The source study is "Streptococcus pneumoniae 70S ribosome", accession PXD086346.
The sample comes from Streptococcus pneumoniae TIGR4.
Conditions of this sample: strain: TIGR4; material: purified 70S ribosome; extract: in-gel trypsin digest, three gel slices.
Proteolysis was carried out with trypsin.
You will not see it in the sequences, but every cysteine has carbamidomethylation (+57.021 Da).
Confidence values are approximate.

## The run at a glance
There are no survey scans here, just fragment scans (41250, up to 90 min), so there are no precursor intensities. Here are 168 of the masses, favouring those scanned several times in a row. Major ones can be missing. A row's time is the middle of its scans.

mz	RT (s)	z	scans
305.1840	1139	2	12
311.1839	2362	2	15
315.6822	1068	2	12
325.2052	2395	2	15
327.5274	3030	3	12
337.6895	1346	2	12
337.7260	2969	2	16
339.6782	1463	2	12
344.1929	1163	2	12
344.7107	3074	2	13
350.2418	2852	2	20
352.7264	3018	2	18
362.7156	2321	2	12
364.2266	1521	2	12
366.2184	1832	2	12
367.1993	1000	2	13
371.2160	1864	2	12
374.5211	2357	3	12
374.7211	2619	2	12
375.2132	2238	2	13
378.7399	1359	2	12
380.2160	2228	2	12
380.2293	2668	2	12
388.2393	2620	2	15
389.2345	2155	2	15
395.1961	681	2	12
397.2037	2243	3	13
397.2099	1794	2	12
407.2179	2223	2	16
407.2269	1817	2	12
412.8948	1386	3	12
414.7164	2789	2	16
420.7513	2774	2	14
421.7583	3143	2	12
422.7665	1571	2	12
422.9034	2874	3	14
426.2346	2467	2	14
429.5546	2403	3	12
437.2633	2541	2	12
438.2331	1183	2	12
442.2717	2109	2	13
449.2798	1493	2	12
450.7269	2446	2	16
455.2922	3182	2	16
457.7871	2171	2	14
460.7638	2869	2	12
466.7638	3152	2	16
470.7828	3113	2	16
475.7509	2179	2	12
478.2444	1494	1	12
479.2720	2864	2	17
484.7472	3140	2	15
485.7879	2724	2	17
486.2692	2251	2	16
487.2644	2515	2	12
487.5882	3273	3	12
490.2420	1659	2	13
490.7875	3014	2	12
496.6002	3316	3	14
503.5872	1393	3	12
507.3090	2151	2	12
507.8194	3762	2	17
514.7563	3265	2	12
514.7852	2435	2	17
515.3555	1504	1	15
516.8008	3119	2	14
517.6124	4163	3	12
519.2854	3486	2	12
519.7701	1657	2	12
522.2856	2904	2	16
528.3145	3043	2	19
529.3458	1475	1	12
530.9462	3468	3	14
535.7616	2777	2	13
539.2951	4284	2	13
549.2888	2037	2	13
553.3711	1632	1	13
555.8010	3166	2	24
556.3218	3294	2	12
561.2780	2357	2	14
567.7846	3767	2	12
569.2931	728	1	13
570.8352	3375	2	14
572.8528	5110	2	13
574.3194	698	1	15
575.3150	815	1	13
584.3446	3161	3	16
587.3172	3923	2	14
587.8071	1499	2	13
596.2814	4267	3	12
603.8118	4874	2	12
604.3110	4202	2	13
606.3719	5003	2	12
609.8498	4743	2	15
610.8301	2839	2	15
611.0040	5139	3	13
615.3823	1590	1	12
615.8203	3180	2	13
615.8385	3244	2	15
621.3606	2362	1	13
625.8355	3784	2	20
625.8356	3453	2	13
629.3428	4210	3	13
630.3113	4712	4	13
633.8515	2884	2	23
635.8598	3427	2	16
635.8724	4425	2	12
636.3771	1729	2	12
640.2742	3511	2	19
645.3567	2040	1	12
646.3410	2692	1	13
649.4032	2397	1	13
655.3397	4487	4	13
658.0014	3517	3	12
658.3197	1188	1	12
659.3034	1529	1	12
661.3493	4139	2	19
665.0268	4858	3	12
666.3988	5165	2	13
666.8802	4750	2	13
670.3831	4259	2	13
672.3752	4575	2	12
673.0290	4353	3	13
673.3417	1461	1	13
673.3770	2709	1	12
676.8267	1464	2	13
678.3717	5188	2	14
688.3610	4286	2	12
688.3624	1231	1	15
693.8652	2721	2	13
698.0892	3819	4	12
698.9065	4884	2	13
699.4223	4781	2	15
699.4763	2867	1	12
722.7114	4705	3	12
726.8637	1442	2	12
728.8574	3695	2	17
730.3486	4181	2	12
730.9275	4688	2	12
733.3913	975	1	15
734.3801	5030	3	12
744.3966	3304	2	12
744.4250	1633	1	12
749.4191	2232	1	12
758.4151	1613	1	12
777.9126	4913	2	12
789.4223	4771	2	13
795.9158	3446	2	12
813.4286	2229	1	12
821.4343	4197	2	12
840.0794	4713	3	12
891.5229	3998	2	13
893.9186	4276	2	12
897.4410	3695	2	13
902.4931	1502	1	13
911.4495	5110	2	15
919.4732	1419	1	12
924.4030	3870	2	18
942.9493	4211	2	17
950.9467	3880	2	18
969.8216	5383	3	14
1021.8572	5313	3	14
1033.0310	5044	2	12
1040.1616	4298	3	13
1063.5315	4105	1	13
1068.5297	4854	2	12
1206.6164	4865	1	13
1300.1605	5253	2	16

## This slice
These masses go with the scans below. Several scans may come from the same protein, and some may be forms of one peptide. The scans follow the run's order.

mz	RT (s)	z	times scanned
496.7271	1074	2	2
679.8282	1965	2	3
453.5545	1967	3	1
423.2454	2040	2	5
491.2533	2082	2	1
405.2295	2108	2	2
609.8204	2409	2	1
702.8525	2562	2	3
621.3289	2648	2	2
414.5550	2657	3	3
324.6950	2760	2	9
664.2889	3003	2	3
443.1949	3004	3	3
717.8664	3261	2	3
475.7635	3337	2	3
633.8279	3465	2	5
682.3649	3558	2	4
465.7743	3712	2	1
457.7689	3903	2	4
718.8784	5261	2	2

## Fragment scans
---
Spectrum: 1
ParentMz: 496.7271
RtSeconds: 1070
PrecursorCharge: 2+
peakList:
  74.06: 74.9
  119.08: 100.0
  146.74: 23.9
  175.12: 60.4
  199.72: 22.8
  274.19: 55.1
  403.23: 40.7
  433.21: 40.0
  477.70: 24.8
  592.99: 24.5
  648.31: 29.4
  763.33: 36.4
Interpreted peaks: 74.06 is a1 | 175.12 is y1 | 274.19 is y2 | 403.23 is y3 | 648.31 is y5 | 763.33 is y6
Possible peptides:
1) TQDNMEVR: 99%
From: Peptidase, M42 (Glutamyl aminopeptidase) family (SP_0627, A0A0H2UP05)

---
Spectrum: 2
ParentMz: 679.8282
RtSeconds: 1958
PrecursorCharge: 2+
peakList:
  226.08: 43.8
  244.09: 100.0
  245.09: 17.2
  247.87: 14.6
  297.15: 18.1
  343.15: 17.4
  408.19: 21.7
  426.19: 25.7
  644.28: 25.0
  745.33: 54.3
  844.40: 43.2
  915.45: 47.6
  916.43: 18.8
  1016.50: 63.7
Interpreted peaks: 226.08 is b2-H2O | 244.09 is b2 | 343.15 is b3 | 426.19 is b4-H2O | 644.28 is y5 | 745.33 is y6 | 844.40 is y7 | 915.45 is y8 | 1016.50 is y9
Possible peptides:
1) ENVTAVTHCATR: 99%
From: PTS system sucrose-specific EIIBCA component (SP_1884, A0A0H2URK8)

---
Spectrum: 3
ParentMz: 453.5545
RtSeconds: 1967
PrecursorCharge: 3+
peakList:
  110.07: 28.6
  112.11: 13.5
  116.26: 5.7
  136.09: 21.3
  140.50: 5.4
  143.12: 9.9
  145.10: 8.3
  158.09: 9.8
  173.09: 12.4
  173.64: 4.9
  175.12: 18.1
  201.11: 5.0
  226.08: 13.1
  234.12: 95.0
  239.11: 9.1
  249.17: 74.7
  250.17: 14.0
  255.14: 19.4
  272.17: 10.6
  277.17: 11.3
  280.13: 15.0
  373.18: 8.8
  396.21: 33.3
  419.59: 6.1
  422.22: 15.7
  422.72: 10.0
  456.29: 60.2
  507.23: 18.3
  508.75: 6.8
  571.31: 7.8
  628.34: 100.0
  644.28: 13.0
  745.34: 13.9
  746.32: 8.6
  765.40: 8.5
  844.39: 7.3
Interpreted peaks: 110.07 is H immonium | 175.12 is y1 | 226.08 is b2-H2O | 373.18 is y6++ | 422.72 is y7++ | 507.23 is y4 | 508.75 is y9++ | 644.28 is y5 | 745.34 is y6
Possible peptides:
1) ENVTAVTHCATR: 99%
From: PTS system sucrose-specific EIIBCA component (SP_1884, A0A0H2URK8)

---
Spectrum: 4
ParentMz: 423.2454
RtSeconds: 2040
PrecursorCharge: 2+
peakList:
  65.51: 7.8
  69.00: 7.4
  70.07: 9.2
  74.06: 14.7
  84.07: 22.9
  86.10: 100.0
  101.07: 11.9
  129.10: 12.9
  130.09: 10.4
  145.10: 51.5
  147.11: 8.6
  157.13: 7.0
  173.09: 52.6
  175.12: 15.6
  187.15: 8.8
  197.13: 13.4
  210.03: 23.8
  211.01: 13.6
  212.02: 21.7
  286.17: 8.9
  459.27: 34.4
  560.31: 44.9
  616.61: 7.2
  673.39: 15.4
Interpreted peaks: 74.06 is a1 | 86.10 is L/I immonium | 145.10 is a2 | 173.09 is b2 | 175.12 is y1 | 459.27 is y5 | 560.31 is y6 | 673.39 is y7
Possible peptides:
1) TAITGGGLR: 99%
From: Phosphate acyltransferase (plsX, Q97TA6)

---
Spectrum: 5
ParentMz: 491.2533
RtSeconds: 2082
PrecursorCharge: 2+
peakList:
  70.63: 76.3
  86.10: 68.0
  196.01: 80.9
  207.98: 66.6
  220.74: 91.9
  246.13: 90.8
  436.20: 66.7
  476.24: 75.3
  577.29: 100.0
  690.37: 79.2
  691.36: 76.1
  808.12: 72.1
Interpreted peaks: 86.10 is L/I immonium | 476.24 is y4 | 577.29 is y5 | 690.37 is y6
Possible peptides:
1) QYLTATER: 90%
From: Phosphate acyltransferase (plsX, Q97TA6)

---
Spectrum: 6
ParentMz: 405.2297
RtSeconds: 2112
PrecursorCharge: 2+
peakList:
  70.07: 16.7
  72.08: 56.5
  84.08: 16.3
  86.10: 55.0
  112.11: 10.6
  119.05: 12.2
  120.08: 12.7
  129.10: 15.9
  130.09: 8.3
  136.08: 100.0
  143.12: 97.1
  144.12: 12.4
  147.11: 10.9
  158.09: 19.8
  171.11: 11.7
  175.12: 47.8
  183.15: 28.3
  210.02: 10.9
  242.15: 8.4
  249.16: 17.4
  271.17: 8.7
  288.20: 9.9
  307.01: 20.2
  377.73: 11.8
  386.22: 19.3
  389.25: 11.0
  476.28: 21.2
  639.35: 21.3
Interpreted peaks: 72.08 is V immonium | 86.10 is L/I immonium | 136.08 is Y immonium | 143.12 is a2 | 158.09 is y1-NH3 | 171.11 is b2 | 175.12 is y1 | 271.17 is y2-NH3 | 288.20 is y2 | 389.25 is y3 | 476.28 is y4 | 639.35 is y5
Possible peptides:
1) AVYSTIR: 99%
From: Phosphate acyltransferase (plsX, Q97TA6)

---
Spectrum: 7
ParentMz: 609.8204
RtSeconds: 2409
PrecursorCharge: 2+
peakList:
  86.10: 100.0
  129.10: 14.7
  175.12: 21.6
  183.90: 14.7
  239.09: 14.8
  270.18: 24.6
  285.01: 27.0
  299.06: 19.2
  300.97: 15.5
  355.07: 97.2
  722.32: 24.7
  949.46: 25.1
Interpreted peaks: 86.10 is L/I immonium | 129.10 is a2 | 270.18 is b3 | 722.32 is y7 | 949.46 is y9
Possible peptides:
1) VGLLNNGTESSK: 60%
2) anything else: 40%
From: Phosphate acyltransferase (plsX, Q97TA6), if the peptide is right

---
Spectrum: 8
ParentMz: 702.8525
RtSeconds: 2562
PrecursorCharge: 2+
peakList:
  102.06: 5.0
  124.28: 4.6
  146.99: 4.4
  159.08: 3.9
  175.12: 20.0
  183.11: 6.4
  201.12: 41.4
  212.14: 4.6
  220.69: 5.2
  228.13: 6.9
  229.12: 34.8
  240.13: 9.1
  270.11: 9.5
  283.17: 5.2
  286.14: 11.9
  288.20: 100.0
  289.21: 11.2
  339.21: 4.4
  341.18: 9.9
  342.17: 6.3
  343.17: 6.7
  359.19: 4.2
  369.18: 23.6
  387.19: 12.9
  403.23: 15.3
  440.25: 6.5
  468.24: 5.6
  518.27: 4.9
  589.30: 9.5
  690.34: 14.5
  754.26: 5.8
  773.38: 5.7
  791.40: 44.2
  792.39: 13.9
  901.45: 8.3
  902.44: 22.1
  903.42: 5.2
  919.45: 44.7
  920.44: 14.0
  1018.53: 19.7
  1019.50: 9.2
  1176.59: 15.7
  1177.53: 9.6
Interpreted peaks: 102.06 is E immonium | 159.08 is int GT | 175.12 is y1 | 201.12 is a2 | 228.13 is int VQ | 229.12 is b2 | 286.14 is b3 | 359.19 is a4 | 369.18 is b4-H2O | 387.19 is b4 | 403.23 is y3 | 468.24 is b5-H2O | 589.30 is y5 | 690.34 is y6 | 773.38 is y7-H2O | 791.40 is y7 | 901.45 is y8-H2O | 919.45 is y8 | 1018.53 is y9 | 1176.59 is y11
Possible peptides:
1) VEGTVQTTADDIR: 99%
From: Cell division protein DivIB (divIB, Q97RU7)

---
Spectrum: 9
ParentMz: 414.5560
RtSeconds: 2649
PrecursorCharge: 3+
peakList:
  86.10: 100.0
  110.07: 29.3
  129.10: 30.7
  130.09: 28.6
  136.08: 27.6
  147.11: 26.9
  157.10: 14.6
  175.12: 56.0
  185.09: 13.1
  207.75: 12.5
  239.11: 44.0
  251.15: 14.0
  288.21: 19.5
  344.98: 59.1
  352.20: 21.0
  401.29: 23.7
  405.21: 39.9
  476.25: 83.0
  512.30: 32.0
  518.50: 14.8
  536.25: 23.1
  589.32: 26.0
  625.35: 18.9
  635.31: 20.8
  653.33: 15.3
Interpreted peaks: 86.10 is L/I immonium | 110.07 is H immonium | 175.12 is y1 | 239.11 is b2 | 251.15 is int HI | 352.20 is b3 | 405.21 is y3 | 476.25 is y4 | 536.25 is b5-H2O | 589.32 is y5 | 635.31 is b6-H2O | 653.33 is b6
Possible peptides:
1) THIDSVIATER: 99%
From: Peptidase, M42 (Glutamyl aminopeptidase) family (SP_0627, A0A0H2UP05)

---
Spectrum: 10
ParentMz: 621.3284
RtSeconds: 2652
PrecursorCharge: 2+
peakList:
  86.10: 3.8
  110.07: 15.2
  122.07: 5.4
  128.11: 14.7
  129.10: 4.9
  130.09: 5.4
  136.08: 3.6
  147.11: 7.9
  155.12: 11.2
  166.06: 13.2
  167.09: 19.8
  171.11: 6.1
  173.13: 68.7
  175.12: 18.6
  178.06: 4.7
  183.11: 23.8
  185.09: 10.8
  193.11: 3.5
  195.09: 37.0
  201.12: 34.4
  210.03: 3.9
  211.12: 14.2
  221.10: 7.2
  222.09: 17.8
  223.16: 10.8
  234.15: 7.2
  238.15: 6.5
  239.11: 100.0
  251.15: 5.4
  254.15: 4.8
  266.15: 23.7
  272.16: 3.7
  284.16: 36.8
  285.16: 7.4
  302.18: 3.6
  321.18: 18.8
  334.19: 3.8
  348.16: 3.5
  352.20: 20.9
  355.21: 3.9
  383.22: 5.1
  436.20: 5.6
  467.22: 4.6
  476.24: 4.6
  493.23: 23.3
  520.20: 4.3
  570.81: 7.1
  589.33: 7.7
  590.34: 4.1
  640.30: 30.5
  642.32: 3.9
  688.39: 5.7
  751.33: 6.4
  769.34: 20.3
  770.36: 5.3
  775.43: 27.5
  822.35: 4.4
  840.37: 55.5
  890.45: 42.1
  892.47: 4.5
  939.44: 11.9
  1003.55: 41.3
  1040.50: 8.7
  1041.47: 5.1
Same neutral mass as scan 9, in a different charge state and at about the same time. Recurring here: scan 9's b2, b3, y1, y4 and y5.
Interpreted peaks: 86.10 is L/I immonium | 110.07 is H immonium | 175.12 is y1 | 211.12 is a2 | 221.10 is b2-H2O | 239.11 is b2 | 334.19 is b3-H2O | 352.20 is b3 | 467.22 is b4 | 476.24 is y4 | 570.81 is y10++ | 589.33 is y5 | 688.39 is y6 | 775.43 is y7 | 890.45 is y8 | 1003.55 is y9
Possible peptides:
1) THIDSVIATER: 99%
From: Peptidase, M42 (Glutamyl aminopeptidase) family (SP_0627, A0A0H2UP05)
Apparently also in the isolation window: VTTVAEFGDSSK (2+), giving 147.11 is y1 | 234.15 is y2 | 436.20 is y4 | 493.23 is y5 | 640.30 is y6 | 769.34 is y7 | 840.37 is y8 | 939.44 is y9

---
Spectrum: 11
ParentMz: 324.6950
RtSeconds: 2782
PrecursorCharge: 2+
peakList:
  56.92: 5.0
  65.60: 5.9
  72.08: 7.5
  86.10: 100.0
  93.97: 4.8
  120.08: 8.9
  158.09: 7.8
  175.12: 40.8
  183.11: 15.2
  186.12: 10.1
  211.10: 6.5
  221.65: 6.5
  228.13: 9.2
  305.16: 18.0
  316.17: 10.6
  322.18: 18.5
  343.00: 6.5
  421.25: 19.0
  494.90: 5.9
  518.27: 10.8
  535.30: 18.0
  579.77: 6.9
Interpreted peaks: no assignments
Possible peptides: none found

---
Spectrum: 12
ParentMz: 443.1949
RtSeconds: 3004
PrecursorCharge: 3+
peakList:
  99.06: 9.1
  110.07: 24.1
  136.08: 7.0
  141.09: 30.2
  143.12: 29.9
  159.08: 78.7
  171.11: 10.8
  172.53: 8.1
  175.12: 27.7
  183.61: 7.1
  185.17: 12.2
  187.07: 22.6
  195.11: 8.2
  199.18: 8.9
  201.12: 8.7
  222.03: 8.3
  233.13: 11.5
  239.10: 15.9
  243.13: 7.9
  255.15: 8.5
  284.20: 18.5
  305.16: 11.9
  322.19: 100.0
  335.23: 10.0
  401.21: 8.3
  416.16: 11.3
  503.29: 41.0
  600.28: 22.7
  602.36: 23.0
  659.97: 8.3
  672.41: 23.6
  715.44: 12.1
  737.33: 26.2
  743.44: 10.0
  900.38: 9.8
Interpreted peaks: 110.07 is H immonium | 136.08 is Y immonium | 159.08 is a2 | 175.12 is y1 | 187.07 is b2 | 305.16 is y2-NH3 | 322.19 is y2 | 416.16 is int HYD | 600.28 is y4 | 737.33 is y5
Possible peptides:
1) DASGPYHYDFR: 99%
From: Peptidase, M42 (Glutamyl aminopeptidase) family (SP_0627, A0A0H2UP05)

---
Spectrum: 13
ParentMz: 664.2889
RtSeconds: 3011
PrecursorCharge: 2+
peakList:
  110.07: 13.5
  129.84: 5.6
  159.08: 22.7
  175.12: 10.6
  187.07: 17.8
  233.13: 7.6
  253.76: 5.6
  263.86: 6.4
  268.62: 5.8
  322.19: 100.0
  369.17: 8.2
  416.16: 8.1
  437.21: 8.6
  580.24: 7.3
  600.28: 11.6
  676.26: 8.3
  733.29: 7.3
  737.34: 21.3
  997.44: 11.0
The same neutral mass as scan 12, in a different charge state and at about the same time. Recurring here: scan 12's b2, y1, y2, y4 and y5.
Interpreted peaks: 110.07 is H immonium | 159.08 is a2 | 175.12 is y1 | 187.07 is b2 | 322.19 is y2 | 369.17 is y5++ | 416.16 is int HYD | 437.21 is y3 | 600.28 is y4 | 737.34 is y5 | 997.44 is y7
Possible peptides:
1) DASGPYHYDFR: 99%
From: Peptidase, M42 (Glutamyl aminopeptidase) family (SP_0627, A0A0H2UP05)

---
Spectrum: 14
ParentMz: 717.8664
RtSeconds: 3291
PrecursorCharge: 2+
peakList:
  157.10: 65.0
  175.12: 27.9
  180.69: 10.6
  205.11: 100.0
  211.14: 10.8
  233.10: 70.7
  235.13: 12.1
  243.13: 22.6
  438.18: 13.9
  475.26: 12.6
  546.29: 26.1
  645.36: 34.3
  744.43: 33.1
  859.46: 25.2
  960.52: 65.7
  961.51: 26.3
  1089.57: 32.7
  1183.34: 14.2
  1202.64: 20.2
Interpreted peaks: 175.12 is y1 | 233.10 is b2 | 243.13 is int LE | 475.26 is y4 | 645.36 is y6 | 744.43 is y7 | 859.46 is y8 | 960.52 is y9 | 1089.57 is y10 | 1202.64 is y11
Possible peptides:
1) TMLETDVVAQTAR: 99%
From: Phosphate acyltransferase (plsX, Q97TA6)

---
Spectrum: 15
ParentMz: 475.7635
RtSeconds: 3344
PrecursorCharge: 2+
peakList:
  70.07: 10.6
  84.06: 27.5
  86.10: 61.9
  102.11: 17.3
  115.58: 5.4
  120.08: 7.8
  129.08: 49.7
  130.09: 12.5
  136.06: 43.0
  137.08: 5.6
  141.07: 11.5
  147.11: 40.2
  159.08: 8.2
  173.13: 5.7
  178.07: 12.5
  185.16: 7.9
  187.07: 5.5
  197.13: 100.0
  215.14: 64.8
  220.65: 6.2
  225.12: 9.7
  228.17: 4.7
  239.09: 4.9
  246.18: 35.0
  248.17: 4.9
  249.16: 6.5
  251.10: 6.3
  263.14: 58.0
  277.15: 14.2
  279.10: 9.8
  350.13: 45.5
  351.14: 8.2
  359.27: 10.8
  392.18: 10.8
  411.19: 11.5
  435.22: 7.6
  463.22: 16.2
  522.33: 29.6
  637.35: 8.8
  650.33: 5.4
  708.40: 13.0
Interpreted peaks: 86.10 is L/I immonium | 130.09 is y1-NH3 | 147.11 is y1 | 215.14 is a2 | 225.12 is b2-H2O | 228.17 is y2-H2O | 246.18 is y2 | 350.13 is int ADY | 359.27 is y3 | 392.18 is int DYL | 411.19 is b4-H2O | 463.22 is int IADY | 522.33 is y4 | 637.35 is y5 | 708.40 is y6
Possible peptides:
1) EIADYLVK: 99%
From: Peptidase, M42 (Glutamyl aminopeptidase) family (SP_0627, A0A0H2UP05)

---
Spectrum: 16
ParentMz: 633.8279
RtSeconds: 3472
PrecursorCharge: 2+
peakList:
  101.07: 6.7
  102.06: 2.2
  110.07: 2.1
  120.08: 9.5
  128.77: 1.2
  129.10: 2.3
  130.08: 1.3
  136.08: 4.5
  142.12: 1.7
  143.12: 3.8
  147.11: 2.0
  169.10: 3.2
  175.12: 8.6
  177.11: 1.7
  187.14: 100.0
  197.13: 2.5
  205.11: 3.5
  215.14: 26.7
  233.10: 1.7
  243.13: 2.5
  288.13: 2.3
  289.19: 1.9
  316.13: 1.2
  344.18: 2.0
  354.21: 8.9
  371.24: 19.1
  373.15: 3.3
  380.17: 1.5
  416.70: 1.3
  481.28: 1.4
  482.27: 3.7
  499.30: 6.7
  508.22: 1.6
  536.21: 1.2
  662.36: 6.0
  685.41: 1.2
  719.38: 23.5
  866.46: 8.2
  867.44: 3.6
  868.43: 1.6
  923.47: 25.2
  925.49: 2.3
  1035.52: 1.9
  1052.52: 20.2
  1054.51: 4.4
Interpreted peaks: 101.07 is Q immonium | 102.06 is E immonium | 120.08 is F immonium | 136.08 is Y immonium | 175.12 is y1 | 187.14 is a2 | 197.13 is b2-H2O | 215.14 is b2 | 243.13 is int LE | 344.18 is b3 | 354.21 is y3-NH3 | 371.24 is y3 | 482.27 is y4-NH3 | 499.30 is y4 | 662.36 is y5 | 719.38 is y6 | 866.46 is y7 | 923.47 is y8 | 1052.52 is y9
Possible peptides:
1) TLEGFGYQPVR: 99%
From: Peptidase, M42 (Glutamyl aminopeptidase) family (SP_0627, A0A0H2UP05)

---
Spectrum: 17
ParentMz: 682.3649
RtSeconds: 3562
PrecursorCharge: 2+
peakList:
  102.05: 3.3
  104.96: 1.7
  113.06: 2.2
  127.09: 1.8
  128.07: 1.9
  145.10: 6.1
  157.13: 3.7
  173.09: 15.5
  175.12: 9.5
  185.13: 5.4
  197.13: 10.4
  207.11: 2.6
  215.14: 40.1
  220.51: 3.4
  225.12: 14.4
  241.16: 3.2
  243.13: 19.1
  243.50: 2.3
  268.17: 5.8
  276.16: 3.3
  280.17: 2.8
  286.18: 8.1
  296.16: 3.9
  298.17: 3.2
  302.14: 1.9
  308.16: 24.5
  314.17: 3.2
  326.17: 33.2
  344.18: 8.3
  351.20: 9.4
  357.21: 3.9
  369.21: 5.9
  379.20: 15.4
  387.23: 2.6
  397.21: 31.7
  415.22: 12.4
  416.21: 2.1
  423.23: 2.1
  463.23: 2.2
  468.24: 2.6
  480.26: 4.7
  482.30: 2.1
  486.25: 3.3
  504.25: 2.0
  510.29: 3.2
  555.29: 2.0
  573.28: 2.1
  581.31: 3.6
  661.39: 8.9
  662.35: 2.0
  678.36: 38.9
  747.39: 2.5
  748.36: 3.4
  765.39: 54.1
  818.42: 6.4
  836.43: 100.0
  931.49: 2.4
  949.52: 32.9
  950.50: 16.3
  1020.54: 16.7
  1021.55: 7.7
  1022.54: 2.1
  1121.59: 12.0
Interpreted peaks: 102.05 is a1 | 145.10 is int TA-CO | 157.13 is int AI-CO | 173.09 is int TA | 175.12 is y1 | 185.13 is int AI | 215.14 is a2 | 225.12 is b2-H2O | 243.13 is b2 | 268.17 is int LTA-H2O | 276.16 is y2 | 286.18 is int LTA | 326.17 is b3-H2O | 344.18 is b3 | 369.21 is int IASP | 387.23 is a4 | 397.21 is b4-H2O | 415.22 is b4 | 423.23 is y3 | 463.23 is y4-NH3 | 480.26 is y4 | 504.25 is int PTGFT | 510.29 is b5-H2O | 581.31 is y5 | 678.36 is y6 | 747.39 is y7-H2O | 748.36 is y7-NH3 | 765.39 is y7 | 818.42 is y8-H2O | 836.43 is y8 | 931.49 is y9-H2O | 949.52 is y9 | 1020.54 is y10 | 1121.59 is y11
Possible peptides:
1) ELTAIASPTGFTR: 99%
From: Peptidase, M42 (Glutamyl aminopeptidase) family (SP_0627, A0A0H2UP05)

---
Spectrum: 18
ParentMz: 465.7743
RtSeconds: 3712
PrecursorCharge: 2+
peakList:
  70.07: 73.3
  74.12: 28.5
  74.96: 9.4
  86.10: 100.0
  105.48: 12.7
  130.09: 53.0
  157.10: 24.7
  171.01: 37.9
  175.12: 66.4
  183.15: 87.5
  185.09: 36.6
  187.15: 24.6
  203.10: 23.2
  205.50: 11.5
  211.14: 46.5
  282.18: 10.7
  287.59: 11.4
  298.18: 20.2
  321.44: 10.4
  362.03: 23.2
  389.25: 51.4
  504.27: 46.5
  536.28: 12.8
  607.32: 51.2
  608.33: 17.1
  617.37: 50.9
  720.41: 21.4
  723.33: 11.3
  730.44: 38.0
Interpreted peaks: 70.07 is P immonium | 86.10 is L/I immonium | 175.12 is y1 | 183.15 is a2 | 211.14 is b2 | 536.28 is y4 | 607.32 is y5 | 720.41 is y6
Possible peptides:
1) LPIAFVDR: 99%
From: ABC transporter, ATP-binding/permease protein (SP_1357, A0A0H2UQN6)

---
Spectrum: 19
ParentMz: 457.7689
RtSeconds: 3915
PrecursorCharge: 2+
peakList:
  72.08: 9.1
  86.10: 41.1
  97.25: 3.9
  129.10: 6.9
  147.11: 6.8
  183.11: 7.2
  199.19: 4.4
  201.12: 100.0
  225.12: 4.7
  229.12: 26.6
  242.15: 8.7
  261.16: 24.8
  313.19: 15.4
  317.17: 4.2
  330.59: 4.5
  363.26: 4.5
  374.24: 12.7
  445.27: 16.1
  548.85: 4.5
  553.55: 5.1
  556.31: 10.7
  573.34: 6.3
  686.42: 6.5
Interpreted peaks: 86.10 is L/I immonium | 129.10 is y1-H2O | 147.11 is y1 | 201.12 is a2 | 229.12 is b2 | 242.15 is int LQ | 261.16 is y3 | 313.19 is int LQA | 374.24 is y4 | 445.27 is y5 | 556.31 is y6-NH3 | 573.34 is y6 | 686.42 is y7
Possible peptides:
1) DLLQAIGGK: 99%
From: PTS system sucrose-specific EIIBCA component (SP_1884, A0A0H2URK8)

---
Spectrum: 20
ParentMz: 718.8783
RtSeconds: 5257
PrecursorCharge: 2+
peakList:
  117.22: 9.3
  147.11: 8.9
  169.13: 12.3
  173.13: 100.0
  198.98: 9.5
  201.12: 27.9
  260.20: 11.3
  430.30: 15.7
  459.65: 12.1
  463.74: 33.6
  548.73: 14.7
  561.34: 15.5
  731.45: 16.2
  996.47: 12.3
Interpreted peaks: 147.11 is y1 | 173.13 is a2 | 201.12 is b2 | 260.20 is y2 | 430.30 is y4 | 561.34 is y5 | 731.45 is y7
Possible peptides:
1) SIEGTAM[Oxidation]GIMGLLK: 90%
From: Phosphate acyltransferase (plsX, Q97TA6)

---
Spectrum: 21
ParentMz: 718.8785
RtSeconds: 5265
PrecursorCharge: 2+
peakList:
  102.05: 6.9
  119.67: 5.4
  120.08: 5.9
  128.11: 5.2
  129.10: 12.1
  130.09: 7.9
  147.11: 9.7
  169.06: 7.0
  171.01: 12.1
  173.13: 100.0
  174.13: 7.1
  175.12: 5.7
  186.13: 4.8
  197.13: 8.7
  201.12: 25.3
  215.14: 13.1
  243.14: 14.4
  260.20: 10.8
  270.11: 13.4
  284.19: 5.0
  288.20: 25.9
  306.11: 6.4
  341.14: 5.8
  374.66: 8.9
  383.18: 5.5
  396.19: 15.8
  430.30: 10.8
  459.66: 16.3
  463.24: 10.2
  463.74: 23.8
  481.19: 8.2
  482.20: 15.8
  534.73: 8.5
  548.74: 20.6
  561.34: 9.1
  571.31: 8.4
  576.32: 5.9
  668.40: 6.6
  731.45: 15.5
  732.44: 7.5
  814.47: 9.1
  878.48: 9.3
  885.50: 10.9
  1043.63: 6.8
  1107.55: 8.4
Same precursor as scan 20 and at about the same time. Recurring here: that scan's b2, y1, y2, y4, y5 and y7.
Interpreted peaks: 102.05 is E immonium | 129.10 is y1-H2O | 130.09 is y1-NH3 | 147.11 is y1 | 173.13 is a2 | 201.12 is b2 | 260.20 is y2 | 284.19 is int GLL | 430.30 is y4 | 561.34 is y5 | 731.45 is y7 | 878.48 is y8
Possible peptides:
1) SIEGTAM[Oxidation]GIMGLLK: 99%
From: Phosphate acyltransferase (plsX, Q97TA6)

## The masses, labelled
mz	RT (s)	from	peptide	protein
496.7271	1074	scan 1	TQDNMEVR	Peptidase, M42 (Glutamyl aminopeptidase) family (A0A0H2UP05)
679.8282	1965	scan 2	ENVTAVTHCATR	PTS system sucrose-specific EIIBCA component (A0A0H2URK8)
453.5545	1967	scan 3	ENVTAVTHCATR	PTS system sucrose-specific EIIBCA component (A0A0H2URK8)
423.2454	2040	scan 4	TAITGGGLR	plsX
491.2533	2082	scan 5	QYLTATER	plsX
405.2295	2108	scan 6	AVYSTIR	plsX
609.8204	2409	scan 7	VGLLNNGTESSK (uncertain)	plsX, if the peptide is right
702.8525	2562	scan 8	VEGTVQTTADDIR	divIB
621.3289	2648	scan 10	THIDSVIATER	Peptidase, M42 (Glutamyl aminopeptidase) family (A0A0H2UP05)
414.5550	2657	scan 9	THIDSVIATER	Peptidase, M42 (Glutamyl aminopeptidase) family (A0A0H2UP05)
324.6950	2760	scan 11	unknown	-
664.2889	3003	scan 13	DASGPYHYDFR	Peptidase, M42 (Glutamyl aminopeptidase) family (A0A0H2UP05)
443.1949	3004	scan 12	DASGPYHYDFR	Peptidase, M42 (Glutamyl aminopeptidase) family (A0A0H2UP05)
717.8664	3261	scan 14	TMLETDVVAQTAR	plsX
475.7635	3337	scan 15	EIADYLVK	Peptidase, M42 (Glutamyl aminopeptidase) family (A0A0H2UP05)
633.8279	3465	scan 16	TLEGFGYQPVR	Peptidase, M42 (Glutamyl aminopeptidase) family (A0A0H2UP05)
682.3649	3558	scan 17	ELTAIASPTGFTR	Peptidase, M42 (Glutamyl aminopeptidase) family (A0A0H2UP05)
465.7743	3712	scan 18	LPIAFVDR	ABC transporter, ATP-binding/permease protein (A0A0H2UQN6)
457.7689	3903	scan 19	DLLQAIGGK	PTS system sucrose-specific EIIBCA component (A0A0H2URK8)
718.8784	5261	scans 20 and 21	SIEGTAM[Oxidation]GIMGLLK	plsX

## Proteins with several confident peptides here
- Scans 1, 9, 10, 12, 13, 15, 16 and 17: 6 peptides of Peptidase, M42 (Glutamyl aminopeptidase) family (SP_0627, A0A0H2UP05). These scans cover residues 10-41, 134-141, 259-269 and 323-333 of its 345 residues.
- Scans 2, 3 and 19: 2 peptides of PTS system sucrose-specific EIIBCA component (SP_1884, A0A0H2URK8). These scans cover residues 10-30 of its 655 residues.
- Scans 4, 5, 6, 14, 20 and 21: 5 peptides of Phosphate acyltransferase (plsX, Q97TA6). These scans cover residues 45-52, 234-256, 303-309 and 313-325 of its 330 residues. Scan 7 may belong here too.